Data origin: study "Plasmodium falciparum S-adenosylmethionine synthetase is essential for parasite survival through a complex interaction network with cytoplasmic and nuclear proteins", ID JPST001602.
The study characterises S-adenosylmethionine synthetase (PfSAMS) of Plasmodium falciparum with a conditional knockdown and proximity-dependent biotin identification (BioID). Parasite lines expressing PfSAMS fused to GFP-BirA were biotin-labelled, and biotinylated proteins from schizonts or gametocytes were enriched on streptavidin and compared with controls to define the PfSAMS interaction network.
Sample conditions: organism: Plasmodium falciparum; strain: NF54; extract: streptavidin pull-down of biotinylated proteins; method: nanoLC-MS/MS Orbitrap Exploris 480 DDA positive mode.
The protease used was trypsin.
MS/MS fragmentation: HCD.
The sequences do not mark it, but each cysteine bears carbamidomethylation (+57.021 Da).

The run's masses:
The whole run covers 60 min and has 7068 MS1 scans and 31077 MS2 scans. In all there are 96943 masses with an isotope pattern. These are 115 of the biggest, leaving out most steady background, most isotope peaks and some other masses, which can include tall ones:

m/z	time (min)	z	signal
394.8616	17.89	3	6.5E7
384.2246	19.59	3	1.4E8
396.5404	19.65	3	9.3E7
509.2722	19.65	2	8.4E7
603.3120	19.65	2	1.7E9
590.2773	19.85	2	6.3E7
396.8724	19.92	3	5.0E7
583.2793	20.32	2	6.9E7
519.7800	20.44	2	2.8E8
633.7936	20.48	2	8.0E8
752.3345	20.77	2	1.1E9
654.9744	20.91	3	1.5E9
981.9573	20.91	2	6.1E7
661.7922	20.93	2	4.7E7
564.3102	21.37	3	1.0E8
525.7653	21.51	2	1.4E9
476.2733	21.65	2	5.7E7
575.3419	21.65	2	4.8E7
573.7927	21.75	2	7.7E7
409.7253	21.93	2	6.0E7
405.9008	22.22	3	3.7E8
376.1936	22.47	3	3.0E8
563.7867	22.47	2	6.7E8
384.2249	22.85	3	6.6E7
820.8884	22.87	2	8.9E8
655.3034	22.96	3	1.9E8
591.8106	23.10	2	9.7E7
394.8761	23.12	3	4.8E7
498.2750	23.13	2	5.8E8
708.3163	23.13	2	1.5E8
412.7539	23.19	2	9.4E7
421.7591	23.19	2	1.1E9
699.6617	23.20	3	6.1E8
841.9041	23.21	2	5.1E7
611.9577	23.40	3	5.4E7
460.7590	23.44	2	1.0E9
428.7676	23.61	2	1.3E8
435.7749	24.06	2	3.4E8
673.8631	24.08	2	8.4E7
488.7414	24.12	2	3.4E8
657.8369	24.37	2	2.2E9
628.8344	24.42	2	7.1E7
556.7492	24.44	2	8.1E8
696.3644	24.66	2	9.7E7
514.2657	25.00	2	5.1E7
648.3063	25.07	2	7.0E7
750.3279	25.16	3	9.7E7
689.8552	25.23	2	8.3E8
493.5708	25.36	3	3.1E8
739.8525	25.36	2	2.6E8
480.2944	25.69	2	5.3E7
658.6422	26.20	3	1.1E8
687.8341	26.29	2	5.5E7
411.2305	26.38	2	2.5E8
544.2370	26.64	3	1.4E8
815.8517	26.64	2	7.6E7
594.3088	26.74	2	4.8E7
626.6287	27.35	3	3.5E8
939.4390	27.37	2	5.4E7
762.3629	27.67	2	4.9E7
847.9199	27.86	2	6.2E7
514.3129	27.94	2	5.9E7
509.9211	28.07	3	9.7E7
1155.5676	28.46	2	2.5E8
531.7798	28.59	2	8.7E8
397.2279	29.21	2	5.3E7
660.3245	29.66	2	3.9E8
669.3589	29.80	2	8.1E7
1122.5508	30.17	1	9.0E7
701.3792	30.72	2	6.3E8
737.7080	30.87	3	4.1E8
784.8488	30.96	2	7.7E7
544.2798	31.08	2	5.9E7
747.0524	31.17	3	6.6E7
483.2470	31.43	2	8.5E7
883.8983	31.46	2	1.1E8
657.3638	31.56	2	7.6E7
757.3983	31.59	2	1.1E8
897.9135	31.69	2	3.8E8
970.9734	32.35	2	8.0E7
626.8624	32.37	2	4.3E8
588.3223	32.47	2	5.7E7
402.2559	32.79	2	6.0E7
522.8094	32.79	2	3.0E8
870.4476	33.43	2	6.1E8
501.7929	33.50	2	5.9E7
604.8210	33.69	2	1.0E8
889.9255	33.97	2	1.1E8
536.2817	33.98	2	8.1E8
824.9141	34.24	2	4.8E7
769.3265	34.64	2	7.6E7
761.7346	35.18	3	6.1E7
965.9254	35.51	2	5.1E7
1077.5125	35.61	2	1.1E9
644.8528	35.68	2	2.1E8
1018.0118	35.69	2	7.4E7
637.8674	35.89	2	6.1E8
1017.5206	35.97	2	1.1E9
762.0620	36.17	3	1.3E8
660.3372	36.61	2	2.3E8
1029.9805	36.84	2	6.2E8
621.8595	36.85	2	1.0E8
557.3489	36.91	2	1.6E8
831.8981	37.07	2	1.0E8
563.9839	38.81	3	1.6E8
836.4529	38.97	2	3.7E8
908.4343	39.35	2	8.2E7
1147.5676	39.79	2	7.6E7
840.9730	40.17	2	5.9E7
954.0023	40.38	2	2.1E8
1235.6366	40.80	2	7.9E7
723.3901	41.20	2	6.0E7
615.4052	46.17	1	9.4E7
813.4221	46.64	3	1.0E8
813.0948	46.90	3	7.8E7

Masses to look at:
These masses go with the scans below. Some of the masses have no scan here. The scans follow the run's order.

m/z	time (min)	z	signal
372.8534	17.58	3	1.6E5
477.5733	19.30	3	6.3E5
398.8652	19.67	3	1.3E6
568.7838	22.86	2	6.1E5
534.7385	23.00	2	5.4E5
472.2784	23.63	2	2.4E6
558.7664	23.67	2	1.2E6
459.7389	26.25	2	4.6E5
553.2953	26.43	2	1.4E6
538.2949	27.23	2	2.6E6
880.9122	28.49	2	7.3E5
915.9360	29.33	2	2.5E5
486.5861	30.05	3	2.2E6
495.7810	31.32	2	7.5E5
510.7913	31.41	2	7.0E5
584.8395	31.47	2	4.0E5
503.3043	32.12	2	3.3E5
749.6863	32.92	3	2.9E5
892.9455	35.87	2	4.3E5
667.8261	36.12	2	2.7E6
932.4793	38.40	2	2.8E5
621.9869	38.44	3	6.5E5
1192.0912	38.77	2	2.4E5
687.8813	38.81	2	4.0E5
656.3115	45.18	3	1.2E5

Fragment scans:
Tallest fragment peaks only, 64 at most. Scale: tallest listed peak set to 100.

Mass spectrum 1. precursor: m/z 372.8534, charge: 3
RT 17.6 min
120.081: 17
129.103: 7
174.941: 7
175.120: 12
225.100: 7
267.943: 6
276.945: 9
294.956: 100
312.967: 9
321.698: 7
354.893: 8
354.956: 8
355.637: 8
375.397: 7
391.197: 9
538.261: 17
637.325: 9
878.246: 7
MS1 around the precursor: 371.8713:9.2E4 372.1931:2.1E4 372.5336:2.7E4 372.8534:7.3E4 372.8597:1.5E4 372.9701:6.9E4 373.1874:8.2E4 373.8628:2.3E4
Interpretation: QVDHVFSER
Confidence in the match: near certain
Lower-ranked matches: none found
Explained peaks: 120.081 is imm(F), 175.120 is y1, 391.197 is y3, 538.261 is y4, 637.325 is y5

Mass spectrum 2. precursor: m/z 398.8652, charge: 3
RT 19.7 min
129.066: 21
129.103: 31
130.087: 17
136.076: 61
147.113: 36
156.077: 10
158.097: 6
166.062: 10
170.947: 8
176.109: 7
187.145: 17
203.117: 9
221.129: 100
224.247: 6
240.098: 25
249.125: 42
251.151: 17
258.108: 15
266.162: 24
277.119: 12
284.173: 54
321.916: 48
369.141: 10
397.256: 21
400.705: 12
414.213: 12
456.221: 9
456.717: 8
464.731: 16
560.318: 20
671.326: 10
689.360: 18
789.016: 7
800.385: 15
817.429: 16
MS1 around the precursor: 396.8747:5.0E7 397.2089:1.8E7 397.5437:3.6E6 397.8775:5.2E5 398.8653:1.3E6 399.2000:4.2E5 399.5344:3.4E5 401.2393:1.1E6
Interpretation: TFEQEYIHK
Confidence in the match: near certain
Lower-ranked matches: none found
Explained peaks: 129.103 is y1-18, 130.087 is y1-17, 136.076 is imm(Y), 147.113 is y1, 221.129 is a2, 240.098 is int(EQ-18), 249.125 is b2, 251.151 is int(IH), 258.108 is int(EQ), 266.162 is y2-18, 277.119 is int(FE), 284.173 is y2, 397.256 is y3, 400.705 is y6-17^2+, 414.213 is int(YIH), 464.731 is y7-18^2+, 560.318 is y4, 689.360 is y5, 800.385 is y6-17, 817.429 is y6

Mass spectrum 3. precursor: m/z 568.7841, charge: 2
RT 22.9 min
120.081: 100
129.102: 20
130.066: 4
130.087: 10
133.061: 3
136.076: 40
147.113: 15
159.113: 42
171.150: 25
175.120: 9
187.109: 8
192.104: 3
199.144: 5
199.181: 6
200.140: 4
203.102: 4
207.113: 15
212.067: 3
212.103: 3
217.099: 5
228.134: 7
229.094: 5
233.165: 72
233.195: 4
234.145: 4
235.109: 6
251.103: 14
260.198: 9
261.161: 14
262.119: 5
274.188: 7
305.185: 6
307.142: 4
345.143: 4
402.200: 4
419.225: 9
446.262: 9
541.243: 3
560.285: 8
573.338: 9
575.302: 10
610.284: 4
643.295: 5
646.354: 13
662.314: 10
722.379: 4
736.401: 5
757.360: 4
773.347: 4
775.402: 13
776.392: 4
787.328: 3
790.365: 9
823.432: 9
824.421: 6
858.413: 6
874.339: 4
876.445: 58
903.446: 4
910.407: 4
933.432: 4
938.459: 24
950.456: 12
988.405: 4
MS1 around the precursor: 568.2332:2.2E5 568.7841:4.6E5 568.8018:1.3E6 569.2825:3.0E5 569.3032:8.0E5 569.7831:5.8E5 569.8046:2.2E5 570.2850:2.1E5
Interpretation: SVNNFEGELK
Confidence in the match: near certain
Lower-ranked matches: none found
Explained peaks: 120.081 is imm(F), 129.102 is y1-18, 130.087 is y1-17, 147.113 is y1, 159.113 is a2, 187.109 is b2, 260.198 is y2, 446.262 is y4, 575.302 is y5, 722.379 is y6, 933.432 is y8-17, 950.456 is y8

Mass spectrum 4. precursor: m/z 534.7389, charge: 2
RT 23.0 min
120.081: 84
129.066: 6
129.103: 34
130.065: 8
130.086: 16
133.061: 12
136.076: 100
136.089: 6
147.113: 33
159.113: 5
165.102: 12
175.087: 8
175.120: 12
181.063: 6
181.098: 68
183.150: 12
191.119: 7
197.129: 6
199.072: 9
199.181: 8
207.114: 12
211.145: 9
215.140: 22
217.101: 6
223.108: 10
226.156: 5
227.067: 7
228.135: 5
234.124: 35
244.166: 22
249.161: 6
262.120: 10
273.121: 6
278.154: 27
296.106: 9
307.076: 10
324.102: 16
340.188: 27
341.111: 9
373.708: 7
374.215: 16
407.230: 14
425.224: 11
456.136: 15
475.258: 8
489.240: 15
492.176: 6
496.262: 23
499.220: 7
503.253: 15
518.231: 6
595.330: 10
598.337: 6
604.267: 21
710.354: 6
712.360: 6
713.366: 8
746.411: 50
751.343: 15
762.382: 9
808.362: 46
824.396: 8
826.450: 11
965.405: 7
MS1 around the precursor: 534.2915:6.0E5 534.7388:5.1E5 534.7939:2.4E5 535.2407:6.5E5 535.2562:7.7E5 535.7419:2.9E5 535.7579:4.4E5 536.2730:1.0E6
Interpretation: EDNDVAFMK
Confidence in the match: near certain
Lower-ranked matches: none found
Explained peaks: 120.081 is imm(F), 129.103 is y1-18, 130.086 is y1-17, 147.113 is y1, 227.067 is b2-18, 278.154 is y2, 341.111 is b3-18, 425.224 is y3, 456.136 is b4-18, 496.262 is y4, 595.330 is y5, 710.354 is y6, 824.396 is y7

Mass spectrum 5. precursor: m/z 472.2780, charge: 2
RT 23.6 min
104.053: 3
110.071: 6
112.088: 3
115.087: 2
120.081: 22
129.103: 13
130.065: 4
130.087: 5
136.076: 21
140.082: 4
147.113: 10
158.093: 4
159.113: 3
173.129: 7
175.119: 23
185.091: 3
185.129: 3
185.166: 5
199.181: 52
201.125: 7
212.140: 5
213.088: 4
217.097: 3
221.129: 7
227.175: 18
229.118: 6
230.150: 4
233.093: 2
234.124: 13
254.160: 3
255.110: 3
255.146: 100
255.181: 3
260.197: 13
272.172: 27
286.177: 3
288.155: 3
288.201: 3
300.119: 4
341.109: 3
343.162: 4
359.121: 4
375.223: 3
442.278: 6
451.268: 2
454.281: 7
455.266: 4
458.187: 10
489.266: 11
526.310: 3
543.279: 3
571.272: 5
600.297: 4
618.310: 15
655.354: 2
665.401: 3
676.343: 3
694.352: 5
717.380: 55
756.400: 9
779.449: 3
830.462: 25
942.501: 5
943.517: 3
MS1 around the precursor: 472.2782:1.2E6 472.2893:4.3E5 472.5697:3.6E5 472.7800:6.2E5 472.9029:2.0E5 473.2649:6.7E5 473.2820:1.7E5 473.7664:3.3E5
Interpretation: ILVENDLK
Confidence in the match: near certain
Lower-ranked matches: none found
Explained peaks: 129.103 is y1-18, 130.087 is y1-17, 147.113 is y1, 199.181 is a2, 227.175 is b2, 260.197 is y2, 341.109 is int(END-18), 343.162 is int(VEN), 359.121 is int(END), 375.223 is y3, 458.187 is int(VEND), 489.266 is y4, 600.297 is y5-18, 618.310 is y5, 717.380 is y6, 830.462 is y7
Probable second peptide in the scan: NFPDSVTETHLR, 3+, precursor 472.57. Ions: 175.119 is y1, 288.201 is y2, 526.310 is y4, 655.354 is y5, 756.400 is y6, 942.501 is y8

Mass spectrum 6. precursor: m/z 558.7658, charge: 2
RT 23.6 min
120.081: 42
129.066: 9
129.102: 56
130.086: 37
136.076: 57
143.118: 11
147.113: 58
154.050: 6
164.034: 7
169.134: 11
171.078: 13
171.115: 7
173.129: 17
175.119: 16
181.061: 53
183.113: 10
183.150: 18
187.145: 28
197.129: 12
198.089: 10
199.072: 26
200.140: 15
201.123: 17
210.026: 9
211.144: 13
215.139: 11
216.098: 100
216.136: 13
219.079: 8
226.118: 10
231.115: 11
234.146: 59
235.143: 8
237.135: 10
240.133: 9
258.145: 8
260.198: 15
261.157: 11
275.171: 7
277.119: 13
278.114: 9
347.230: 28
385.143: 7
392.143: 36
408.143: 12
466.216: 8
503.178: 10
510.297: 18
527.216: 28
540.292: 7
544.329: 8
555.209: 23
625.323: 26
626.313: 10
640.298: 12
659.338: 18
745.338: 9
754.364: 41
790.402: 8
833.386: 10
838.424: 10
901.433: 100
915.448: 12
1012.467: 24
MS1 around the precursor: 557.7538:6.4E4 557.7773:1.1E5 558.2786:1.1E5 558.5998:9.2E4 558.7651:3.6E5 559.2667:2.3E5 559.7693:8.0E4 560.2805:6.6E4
Interpretation: SQFEDYISK
Confidence in the match: near certain
Lower-ranked matches: none found
Explained peaks: 120.081 is imm(F), 129.102 is y1-18, 130.086 is y1-17, 136.076 is imm(Y), 147.113 is y1, 173.129 is int(IS-28), 183.113 is int(IS-18), 198.089 is b2-18, 199.072 is b2-17, 201.123 is int(IS), 216.098 is b2, 216.136 is y2-18, 234.146 is y2, 277.119 is int(FE), 347.230 is y3, 392.143 is int(FED), 408.143 is int(EDY), 510.297 is y4, 555.209 is int(FEDY), 625.323 is y5, 754.364 is y6, 901.433 is y7, 1012.467 is y8-17

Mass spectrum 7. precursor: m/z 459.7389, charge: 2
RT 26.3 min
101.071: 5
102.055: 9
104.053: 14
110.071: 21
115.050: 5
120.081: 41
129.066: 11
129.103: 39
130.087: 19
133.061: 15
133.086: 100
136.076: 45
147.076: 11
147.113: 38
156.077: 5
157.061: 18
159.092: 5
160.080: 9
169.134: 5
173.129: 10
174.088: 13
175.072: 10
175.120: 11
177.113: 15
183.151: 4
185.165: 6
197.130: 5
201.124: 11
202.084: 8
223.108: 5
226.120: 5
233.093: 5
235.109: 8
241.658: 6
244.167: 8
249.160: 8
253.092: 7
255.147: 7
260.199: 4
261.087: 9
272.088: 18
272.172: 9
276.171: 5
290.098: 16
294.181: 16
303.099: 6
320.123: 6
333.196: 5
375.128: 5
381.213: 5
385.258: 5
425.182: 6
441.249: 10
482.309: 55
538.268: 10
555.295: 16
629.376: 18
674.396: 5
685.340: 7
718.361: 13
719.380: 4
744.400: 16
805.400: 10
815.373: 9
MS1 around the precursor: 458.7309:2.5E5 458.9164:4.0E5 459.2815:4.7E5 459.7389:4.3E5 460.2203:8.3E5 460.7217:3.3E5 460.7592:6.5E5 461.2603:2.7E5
Interpretation: SSDFPLPR
Confidence in the match: near certain
Lower-ranked matches: none found
Explained peaks: 120.081 is imm(F), 147.076 is a2, 157.061 is b2-18, 175.072 is b2, 175.120 is y1, 241.658 is y4^2+, 255.147 is y2-17, 272.088 is b3-18, 272.172 is y2, 290.098 is b3, 385.258 is y3, 482.309 is y4, 629.376 is y5, 744.400 is y6

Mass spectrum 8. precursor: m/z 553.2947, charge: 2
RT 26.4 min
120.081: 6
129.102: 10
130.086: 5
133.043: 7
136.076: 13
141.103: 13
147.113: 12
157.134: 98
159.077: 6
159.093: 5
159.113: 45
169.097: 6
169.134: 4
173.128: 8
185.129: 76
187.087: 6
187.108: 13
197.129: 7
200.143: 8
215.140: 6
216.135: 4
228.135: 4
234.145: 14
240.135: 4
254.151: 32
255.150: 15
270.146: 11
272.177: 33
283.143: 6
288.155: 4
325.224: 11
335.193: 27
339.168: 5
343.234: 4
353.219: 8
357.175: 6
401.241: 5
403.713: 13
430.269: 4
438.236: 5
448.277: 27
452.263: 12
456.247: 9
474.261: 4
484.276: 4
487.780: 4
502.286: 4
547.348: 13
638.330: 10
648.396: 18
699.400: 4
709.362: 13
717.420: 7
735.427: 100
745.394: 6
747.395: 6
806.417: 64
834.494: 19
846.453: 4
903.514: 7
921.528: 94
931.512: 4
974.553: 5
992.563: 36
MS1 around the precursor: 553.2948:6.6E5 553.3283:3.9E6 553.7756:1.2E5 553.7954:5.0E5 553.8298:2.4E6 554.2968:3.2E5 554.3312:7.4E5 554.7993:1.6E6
Interpretation: WIPANVSYR
Confidence in the match: very likely
Lower-ranked matches: none found
Explained peaks: 136.076 is imm(Y), 159.093 is imm(W), 272.177 is a2, 403.713 is y7^2+, 638.330 is y5, 709.362 is y6, 806.417 is y7

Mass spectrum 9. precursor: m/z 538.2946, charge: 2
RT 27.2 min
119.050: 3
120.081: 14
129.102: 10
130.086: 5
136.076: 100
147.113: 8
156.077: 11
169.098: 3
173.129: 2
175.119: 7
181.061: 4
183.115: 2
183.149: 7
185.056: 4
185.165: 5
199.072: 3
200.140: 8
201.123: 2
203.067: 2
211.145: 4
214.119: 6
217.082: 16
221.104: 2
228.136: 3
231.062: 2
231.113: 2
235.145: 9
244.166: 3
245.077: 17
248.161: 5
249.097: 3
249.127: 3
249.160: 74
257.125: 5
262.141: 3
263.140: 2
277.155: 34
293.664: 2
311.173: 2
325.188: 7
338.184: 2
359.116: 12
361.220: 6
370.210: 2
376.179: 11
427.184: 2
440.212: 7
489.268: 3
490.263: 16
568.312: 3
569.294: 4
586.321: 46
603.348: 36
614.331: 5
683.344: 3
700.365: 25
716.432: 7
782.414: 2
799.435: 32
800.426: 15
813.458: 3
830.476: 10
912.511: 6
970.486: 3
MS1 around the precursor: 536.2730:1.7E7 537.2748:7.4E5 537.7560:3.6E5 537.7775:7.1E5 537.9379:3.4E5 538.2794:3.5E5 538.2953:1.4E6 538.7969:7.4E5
Interpretation: YLVNPLNDK
Confidence in the match: near certain
Lower-ranked matches: none found
Explained peaks: 129.102 is y1-18, 130.086 is y1-17, 136.076 is imm(Y), 147.113 is y1, 183.149 is int(PL-28), 200.140 is int(LN-28), 211.145 is int(PL), 214.119 is int(VN), 228.136 is int(LN), 249.160 is a2, 262.141 is y2, 277.155 is b2, 293.664 is y5^2+, 311.173 is int(VNP), 325.188 is int(NPL), 376.179 is y3, 440.212 is int(PLND), 489.268 is y4, 490.263 is b4, 568.312 is y5-18, 569.294 is y5-17, 586.321 is y5, 683.344 is y6-17, 700.365 is y6, 782.414 is y7-17, 799.435 is y7, 912.511 is y8

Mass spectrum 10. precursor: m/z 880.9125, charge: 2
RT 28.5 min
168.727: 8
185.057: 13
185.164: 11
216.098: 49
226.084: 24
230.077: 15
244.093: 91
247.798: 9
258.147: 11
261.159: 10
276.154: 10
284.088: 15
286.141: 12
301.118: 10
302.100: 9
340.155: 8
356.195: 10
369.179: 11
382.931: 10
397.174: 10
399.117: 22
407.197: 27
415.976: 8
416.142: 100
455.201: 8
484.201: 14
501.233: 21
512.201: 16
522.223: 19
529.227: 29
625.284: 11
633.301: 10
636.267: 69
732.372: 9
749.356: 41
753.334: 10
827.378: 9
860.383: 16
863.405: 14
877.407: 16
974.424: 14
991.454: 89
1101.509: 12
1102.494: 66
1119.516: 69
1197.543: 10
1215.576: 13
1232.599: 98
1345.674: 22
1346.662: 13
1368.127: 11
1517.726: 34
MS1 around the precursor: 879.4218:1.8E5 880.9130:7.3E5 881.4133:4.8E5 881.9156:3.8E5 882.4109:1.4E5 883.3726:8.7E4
Interpretation: NEGDILQNQINDMEK
Confidence in the match: near certain
Lower-ranked matches: none found
Explained peaks: 216.098 is a2, 226.084 is b2-18, 230.077 is int(ND), 244.093 is b2, 258.147 is y2-18, 276.154 is y2, 284.088 is b3-17, 286.141 is int(GDI), 301.118 is b3, 302.100 is int(EGD), 356.195 is int(LQN), 399.117 is b4-17, 407.197 is y3, 416.142 is b4, 501.233 is a5, 512.201 is b5-17, 522.223 is y4, 529.227 is b5, 625.284 is b6-17, 636.267 is y5, 749.356 is y6, 753.334 is b7-17, 860.383 is y7-17, 877.407 is y7, 974.424 is y8-17, 991.454 is y8, 1101.509 is y9-18, 1102.494 is y9-17, 1119.516 is y9, 1215.576 is y10-17, 1232.599 is y10, 1345.674 is y11, 1517.726 is y13

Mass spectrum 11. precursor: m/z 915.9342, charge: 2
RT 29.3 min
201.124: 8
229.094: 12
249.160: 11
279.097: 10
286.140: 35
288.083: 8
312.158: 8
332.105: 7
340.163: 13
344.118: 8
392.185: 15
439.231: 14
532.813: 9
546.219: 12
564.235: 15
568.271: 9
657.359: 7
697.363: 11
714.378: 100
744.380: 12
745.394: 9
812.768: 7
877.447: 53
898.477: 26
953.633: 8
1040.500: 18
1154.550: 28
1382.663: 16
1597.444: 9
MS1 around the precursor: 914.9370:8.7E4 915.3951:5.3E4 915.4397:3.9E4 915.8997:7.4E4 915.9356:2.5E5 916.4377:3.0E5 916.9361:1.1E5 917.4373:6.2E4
Interpretation: GDLYDINYYPNQVEK
Confidence in the match: near certain
Lower-ranked matches: none found
Explained peaks: 279.097 is int(YD), 286.140 is b3, 340.163 is int(PNQ), 392.185 is int(DLY), 439.231 is y7^2+, 546.219 is b5-18, 564.235 is b5, 568.271 is int(PNQVE), 697.363 is y6-17, 714.378 is y6, 877.447 is y7, 1040.500 is y8, 1154.550 is y9, 1382.663 is y11

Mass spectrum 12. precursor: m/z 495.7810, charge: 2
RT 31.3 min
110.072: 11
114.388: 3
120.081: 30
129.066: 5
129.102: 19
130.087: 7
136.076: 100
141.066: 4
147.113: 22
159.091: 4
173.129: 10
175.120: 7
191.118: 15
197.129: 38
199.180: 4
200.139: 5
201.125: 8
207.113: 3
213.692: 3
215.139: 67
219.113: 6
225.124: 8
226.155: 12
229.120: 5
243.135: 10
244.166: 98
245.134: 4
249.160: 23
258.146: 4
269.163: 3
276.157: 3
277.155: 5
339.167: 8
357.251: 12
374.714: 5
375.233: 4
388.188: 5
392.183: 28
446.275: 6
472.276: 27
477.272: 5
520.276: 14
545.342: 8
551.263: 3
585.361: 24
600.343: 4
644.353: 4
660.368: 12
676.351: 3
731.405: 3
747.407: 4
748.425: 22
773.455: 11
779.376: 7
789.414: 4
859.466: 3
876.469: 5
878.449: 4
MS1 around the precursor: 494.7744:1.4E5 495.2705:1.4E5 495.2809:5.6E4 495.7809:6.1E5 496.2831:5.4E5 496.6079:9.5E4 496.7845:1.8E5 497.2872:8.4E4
Interpretation: ELYIDIPK
Confidence in the match: near certain
Lower-ranked matches: none found
Explained peaks: 129.102 is y1-18, 130.087 is y1-17, 136.076 is imm(Y), 147.113 is y1, 201.125 is int(ID-28), 215.139 is a2, 225.124 is b2-18, 226.155 is y2-18, 229.120 is int(ID), 243.135 is b2, 244.166 is y2, 249.160 is int(LY-28), 277.155 is int(LY), 357.251 is y3, 374.714 is y6^2+, 388.188 is b3-18, 392.183 is int(YID), 472.276 is y4, 585.361 is y5, 731.405 is y6-17, 748.425 is y6
Probable second peptide in the scan: AFLDVGITR, 2+, precursor 496.28. Ions: 175.120 is y1, 219.113 is b2, 446.275 is y4, 545.342 is y5, 660.368 is y6, 773.455 is y7

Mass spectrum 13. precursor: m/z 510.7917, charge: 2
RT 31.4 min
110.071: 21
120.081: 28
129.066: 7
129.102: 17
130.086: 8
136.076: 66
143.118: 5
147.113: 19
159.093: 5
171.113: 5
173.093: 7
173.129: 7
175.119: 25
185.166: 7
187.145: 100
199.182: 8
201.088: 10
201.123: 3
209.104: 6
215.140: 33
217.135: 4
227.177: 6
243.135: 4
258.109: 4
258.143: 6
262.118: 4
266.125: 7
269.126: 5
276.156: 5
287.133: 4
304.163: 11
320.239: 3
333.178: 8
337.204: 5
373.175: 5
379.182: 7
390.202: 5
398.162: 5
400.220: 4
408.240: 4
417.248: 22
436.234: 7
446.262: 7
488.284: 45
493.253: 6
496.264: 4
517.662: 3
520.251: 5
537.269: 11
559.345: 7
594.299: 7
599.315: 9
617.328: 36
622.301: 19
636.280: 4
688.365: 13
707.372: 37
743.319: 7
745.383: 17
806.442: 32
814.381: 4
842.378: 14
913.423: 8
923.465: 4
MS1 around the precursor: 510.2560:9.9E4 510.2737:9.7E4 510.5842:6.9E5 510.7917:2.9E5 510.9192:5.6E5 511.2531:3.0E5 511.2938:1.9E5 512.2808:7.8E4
Interpretation: TLVGLFNEK
Confidence in the match: near certain
Lower-ranked matches: none found
Explained peaks: 120.081 is imm(F), 129.102 is y1-18, 130.086 is y1-17, 147.113 is y1, 187.145 is a2, 215.140 is b2, 258.143 is y2-18, 276.156 is y2, 373.175 is y3-17, 390.202 is y3, 417.248 is int(VGLF), 537.269 is y4, 707.372 is y6, 806.442 is y7

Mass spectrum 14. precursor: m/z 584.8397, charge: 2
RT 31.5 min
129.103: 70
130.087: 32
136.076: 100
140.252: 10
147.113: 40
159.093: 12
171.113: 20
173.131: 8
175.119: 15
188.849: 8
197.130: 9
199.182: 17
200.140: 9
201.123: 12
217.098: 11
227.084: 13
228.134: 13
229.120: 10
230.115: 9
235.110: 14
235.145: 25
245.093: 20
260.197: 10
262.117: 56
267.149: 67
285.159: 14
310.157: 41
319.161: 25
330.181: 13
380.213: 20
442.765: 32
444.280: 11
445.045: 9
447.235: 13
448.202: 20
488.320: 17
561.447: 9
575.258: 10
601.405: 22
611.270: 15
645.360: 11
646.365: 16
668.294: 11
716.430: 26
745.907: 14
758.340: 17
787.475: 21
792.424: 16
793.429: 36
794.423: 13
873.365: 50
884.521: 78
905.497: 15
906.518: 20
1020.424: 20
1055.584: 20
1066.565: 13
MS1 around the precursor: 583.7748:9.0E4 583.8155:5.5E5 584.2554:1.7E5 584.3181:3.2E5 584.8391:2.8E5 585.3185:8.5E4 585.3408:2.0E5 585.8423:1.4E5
Interpretation: IGNPADLSLIR
Confidence in the match: near certain
Lower-ranked matches: none found
Explained peaks: 171.113 is b2, 175.119 is y1, 267.149 is b3-18, 285.159 is b3, 442.765 is y8^2+, 488.320 is y4, 601.405 is y5, 716.430 is y6, 787.475 is y7, 884.521 is y8, 1055.584 is y10

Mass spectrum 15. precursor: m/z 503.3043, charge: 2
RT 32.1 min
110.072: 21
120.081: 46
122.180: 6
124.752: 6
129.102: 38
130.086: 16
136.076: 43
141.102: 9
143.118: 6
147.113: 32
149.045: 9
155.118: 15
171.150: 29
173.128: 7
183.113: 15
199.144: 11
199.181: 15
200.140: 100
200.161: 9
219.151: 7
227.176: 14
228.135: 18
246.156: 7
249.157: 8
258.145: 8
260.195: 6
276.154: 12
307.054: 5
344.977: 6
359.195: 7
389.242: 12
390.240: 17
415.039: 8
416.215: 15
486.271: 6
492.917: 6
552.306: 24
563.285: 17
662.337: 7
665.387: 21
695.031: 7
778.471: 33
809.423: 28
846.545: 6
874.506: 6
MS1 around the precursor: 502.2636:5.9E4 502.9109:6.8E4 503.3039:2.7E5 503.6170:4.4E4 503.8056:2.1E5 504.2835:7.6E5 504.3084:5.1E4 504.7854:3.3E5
Interpretation: NIIIYLEK
Confidence in the match: very likely
Lower-ranked matches: none found
Explained peaks: 129.102 is y1-18, 130.086 is y1-17, 136.076 is imm(Y), 147.113 is y1, 199.181 is int(II-28), 200.140 is a2, 227.176 is int(II), 228.135 is b2, 258.145 is y2-18, 276.154 is y2, 389.242 is y3, 390.240 is int(IIY), 552.306 is y4, 665.387 is y5, 778.471 is y6

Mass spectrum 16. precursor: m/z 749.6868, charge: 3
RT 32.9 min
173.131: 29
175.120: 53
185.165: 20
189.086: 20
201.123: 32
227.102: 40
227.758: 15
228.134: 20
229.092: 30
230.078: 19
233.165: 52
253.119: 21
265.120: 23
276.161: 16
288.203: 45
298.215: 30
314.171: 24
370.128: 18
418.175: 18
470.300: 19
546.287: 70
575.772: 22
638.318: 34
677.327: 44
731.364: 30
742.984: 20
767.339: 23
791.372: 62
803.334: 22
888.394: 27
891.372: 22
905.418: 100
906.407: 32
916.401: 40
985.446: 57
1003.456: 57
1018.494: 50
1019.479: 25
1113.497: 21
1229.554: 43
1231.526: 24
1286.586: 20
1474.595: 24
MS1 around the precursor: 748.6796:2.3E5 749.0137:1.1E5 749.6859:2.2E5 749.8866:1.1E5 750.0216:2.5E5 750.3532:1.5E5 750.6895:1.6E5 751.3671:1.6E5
Interpretation: IFCMHGGLSPELNNMEQ(+0.98)IR
Confidence in the match: near certain
Lower-ranked matches: none found
Explained peaks: 173.131 is int(LS-28), 175.120 is y1, 201.123 is int(LS), 227.102 is int(PE), 228.134 is int(LN), 229.092 is int(NN), 233.165 is a2, 288.203 is y2, 546.287 is y4, 677.327 is y5, 791.372 is y6, 803.334 is b7, 888.394 is y7-17, 905.418 is y7, 916.401 is b8, 985.446 is b9-18, 1003.456 is b9, 1018.494 is y8, 1229.554 is b11

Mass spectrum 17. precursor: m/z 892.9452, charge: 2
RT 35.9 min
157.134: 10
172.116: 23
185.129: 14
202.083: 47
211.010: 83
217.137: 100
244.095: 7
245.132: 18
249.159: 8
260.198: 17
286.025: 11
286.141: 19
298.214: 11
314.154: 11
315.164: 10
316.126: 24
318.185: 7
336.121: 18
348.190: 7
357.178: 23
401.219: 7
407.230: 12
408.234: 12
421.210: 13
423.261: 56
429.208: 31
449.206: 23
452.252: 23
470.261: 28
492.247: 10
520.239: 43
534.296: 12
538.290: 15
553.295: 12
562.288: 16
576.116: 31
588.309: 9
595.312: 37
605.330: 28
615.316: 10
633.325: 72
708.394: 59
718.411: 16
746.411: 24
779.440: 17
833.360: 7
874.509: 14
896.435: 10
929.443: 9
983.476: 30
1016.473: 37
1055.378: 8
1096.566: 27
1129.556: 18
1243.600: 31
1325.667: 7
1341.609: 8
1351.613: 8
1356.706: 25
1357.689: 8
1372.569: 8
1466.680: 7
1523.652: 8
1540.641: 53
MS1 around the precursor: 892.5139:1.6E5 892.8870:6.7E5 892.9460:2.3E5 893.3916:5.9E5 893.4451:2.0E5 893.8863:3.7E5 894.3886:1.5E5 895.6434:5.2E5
Interpretation: NSNLINLSFNDSFATK
Confidence in the match: near certain
Lower-ranked matches: none found
Explained peaks: 202.083 is b2, 316.126 is b3, 401.219 is a4, 429.208 is b4, 553.295 is y5, 929.443 is y8, 1016.473 is y9, 1129.556 is y10, 1243.600 is y11, 1356.706 is y12, 1466.680 is b13

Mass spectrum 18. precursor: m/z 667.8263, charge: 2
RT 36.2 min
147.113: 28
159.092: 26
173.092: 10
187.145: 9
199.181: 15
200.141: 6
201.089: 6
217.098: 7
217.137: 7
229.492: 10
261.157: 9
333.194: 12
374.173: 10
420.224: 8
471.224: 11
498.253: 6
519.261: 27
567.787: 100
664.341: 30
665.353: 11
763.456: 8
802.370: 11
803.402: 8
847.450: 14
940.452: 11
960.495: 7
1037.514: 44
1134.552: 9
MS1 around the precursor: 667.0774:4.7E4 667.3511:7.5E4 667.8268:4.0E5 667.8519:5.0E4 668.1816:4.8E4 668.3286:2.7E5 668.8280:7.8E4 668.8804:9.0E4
Interpretation: EAPPFEPFSWK
Confidence in the match: near certain
Lower-ranked matches: none found
Explained peaks: 147.113 is y1, 159.092 is imm(W), 173.092 is a2, 201.089 is b2, 333.194 is y2, 374.173 is int(PFE), 420.224 is y3, 471.224 is int(PPFE), 519.261 is y8^2+, 567.787 is y9^2+, 664.341 is y5, 940.452 is y7, 1037.514 is y8, 1134.552 is y9

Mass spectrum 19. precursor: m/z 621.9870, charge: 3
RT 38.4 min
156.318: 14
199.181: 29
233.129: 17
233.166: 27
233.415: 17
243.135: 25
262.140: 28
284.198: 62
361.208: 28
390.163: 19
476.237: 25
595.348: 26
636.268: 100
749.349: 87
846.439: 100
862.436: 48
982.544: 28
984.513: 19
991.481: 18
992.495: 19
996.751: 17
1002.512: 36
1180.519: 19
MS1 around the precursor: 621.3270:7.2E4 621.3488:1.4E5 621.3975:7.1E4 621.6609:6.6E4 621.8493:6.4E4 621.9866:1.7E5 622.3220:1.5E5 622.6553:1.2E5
Interpretation: EKLELPYELLCDVDK
Confidence in the match: near certain
Lower-ranked matches: none found
Explained peaks: 243.135 is int(LE), 262.140 is y2, 361.208 is y3, 476.237 is y4, 595.348 is b5-18, 636.268 is y5, 749.349 is y6, 862.436 is y7, 984.513 is b8-18, 991.481 is y8, 1002.512 is b8

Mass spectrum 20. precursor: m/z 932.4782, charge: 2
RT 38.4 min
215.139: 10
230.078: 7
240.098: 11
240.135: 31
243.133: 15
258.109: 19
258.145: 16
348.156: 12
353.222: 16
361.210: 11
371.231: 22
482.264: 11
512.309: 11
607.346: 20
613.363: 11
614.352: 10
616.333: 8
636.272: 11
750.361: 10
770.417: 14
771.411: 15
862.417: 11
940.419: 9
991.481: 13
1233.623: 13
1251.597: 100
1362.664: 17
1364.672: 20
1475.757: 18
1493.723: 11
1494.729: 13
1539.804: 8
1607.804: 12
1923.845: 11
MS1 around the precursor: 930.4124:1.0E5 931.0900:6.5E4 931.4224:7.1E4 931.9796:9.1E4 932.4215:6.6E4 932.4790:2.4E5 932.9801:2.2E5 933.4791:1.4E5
The same neutral mass as scan 19, in a different charge state and at about the same time. The peaks in common include scan 19's y3, y5 and y8.
Interpretation: EKLELPYELLCDVDK
Confidence in the match: near certain
Lower-ranked matches: none found
Explained peaks: 215.139 is int(LE-28), 240.135 is b2-18, 243.133 is int(LE), 258.145 is b2, 353.222 is b3-18, 361.210 is y3, 371.231 is b3, 482.264 is b4-18, 613.363 is b5, 616.333 is int(PYELL), 636.272 is y5, 991.481 is y8, 1251.597 is y10, 1364.672 is y11, 1493.723 is y12, 1494.729 is y12 M+1

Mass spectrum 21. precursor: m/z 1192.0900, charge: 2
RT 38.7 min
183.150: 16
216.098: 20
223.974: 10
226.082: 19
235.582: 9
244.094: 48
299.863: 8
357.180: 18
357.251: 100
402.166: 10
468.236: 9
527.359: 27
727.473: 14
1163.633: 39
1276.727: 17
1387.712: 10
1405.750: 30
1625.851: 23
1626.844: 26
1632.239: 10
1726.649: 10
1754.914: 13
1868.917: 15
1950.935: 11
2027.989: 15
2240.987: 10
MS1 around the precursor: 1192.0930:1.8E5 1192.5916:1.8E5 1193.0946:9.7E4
Interpretation: NEIGTNEGYEISSFDSIGIPIK
Confidence in the match: near certain
Lower-ranked matches: none found
Explained peaks: 216.098 is a2, 226.082 is b2-18, 244.094 is b2, 357.180 is b3, 357.251 is y3, 402.166 is int(GTNE), 527.359 is y5, 727.473 is y7, 1163.633 is y11, 1276.727 is y12, 1405.750 is y13, 1625.851 is y15, 1626.844 is y15 M+1, 1754.914 is y16, 1868.917 is y17

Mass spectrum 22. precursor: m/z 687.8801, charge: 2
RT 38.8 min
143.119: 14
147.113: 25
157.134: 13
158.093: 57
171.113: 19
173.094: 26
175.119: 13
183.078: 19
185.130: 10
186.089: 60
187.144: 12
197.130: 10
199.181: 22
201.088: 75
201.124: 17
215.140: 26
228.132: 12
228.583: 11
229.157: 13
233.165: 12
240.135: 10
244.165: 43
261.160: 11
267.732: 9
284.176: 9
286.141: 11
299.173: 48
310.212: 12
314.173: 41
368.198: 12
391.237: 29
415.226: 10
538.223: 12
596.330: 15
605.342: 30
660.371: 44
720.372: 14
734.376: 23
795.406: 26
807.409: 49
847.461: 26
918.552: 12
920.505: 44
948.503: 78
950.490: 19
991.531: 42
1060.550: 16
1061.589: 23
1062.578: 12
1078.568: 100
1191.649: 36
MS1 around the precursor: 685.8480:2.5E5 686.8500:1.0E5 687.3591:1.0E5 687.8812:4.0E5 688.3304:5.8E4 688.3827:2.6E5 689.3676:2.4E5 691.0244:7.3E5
Interpretation: EALITLEVDFPK
Confidence in the match: near certain
Lower-ranked matches: none found
Explained peaks: 147.113 is y1, 173.094 is a2, 183.078 is b2-18, 201.088 is b2, 244.165 is y2, 314.173 is b3, 391.237 is y3, 415.226 is y7-18^2+, 734.376 is y6, 847.461 is y7, 948.503 is y8, 1061.589 is y9

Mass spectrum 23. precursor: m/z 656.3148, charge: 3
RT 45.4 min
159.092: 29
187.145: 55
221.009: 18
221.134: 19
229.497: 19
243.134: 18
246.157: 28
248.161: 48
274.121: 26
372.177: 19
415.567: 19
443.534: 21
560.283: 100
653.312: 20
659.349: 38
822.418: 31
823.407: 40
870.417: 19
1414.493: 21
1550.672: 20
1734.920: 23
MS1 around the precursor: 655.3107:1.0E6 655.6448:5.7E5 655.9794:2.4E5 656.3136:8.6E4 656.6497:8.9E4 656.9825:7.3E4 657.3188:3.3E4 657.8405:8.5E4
Interpretation: no confident match

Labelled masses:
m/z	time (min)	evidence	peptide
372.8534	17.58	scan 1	QVDHVFSER
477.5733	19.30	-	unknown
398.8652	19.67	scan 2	TFEQEYIHK
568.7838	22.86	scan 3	SVNNFEGELK
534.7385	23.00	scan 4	EDNDVAFMK
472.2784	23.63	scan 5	ILVENDLK
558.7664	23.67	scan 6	SQFEDYISK
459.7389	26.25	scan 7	SSDFPLPR
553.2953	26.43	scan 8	WIPANVSYR
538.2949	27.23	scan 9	YLVNPLNDK
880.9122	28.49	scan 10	NEGDILQNQINDMEK
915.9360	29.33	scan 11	GDLYDINYYPNQVEK
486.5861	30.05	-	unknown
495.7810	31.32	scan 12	ELYIDIPK
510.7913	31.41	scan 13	TLVGLFNEK
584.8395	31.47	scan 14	IGNPADLSLIR
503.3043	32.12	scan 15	NIIIYLEK
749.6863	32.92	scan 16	IFCMHGGLSPELNNMEQ(+0.98)IR
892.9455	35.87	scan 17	NSNLINLSFNDSFATK
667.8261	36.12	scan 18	EAPPFEPFSWK
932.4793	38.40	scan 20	EKLELPYELLCDVDK
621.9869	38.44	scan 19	EKLELPYELLCDVDK
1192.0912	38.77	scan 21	NEIGTNEGYEISSFDSIGIPIK
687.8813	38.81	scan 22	EALITLEVDFPK
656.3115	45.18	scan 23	unknown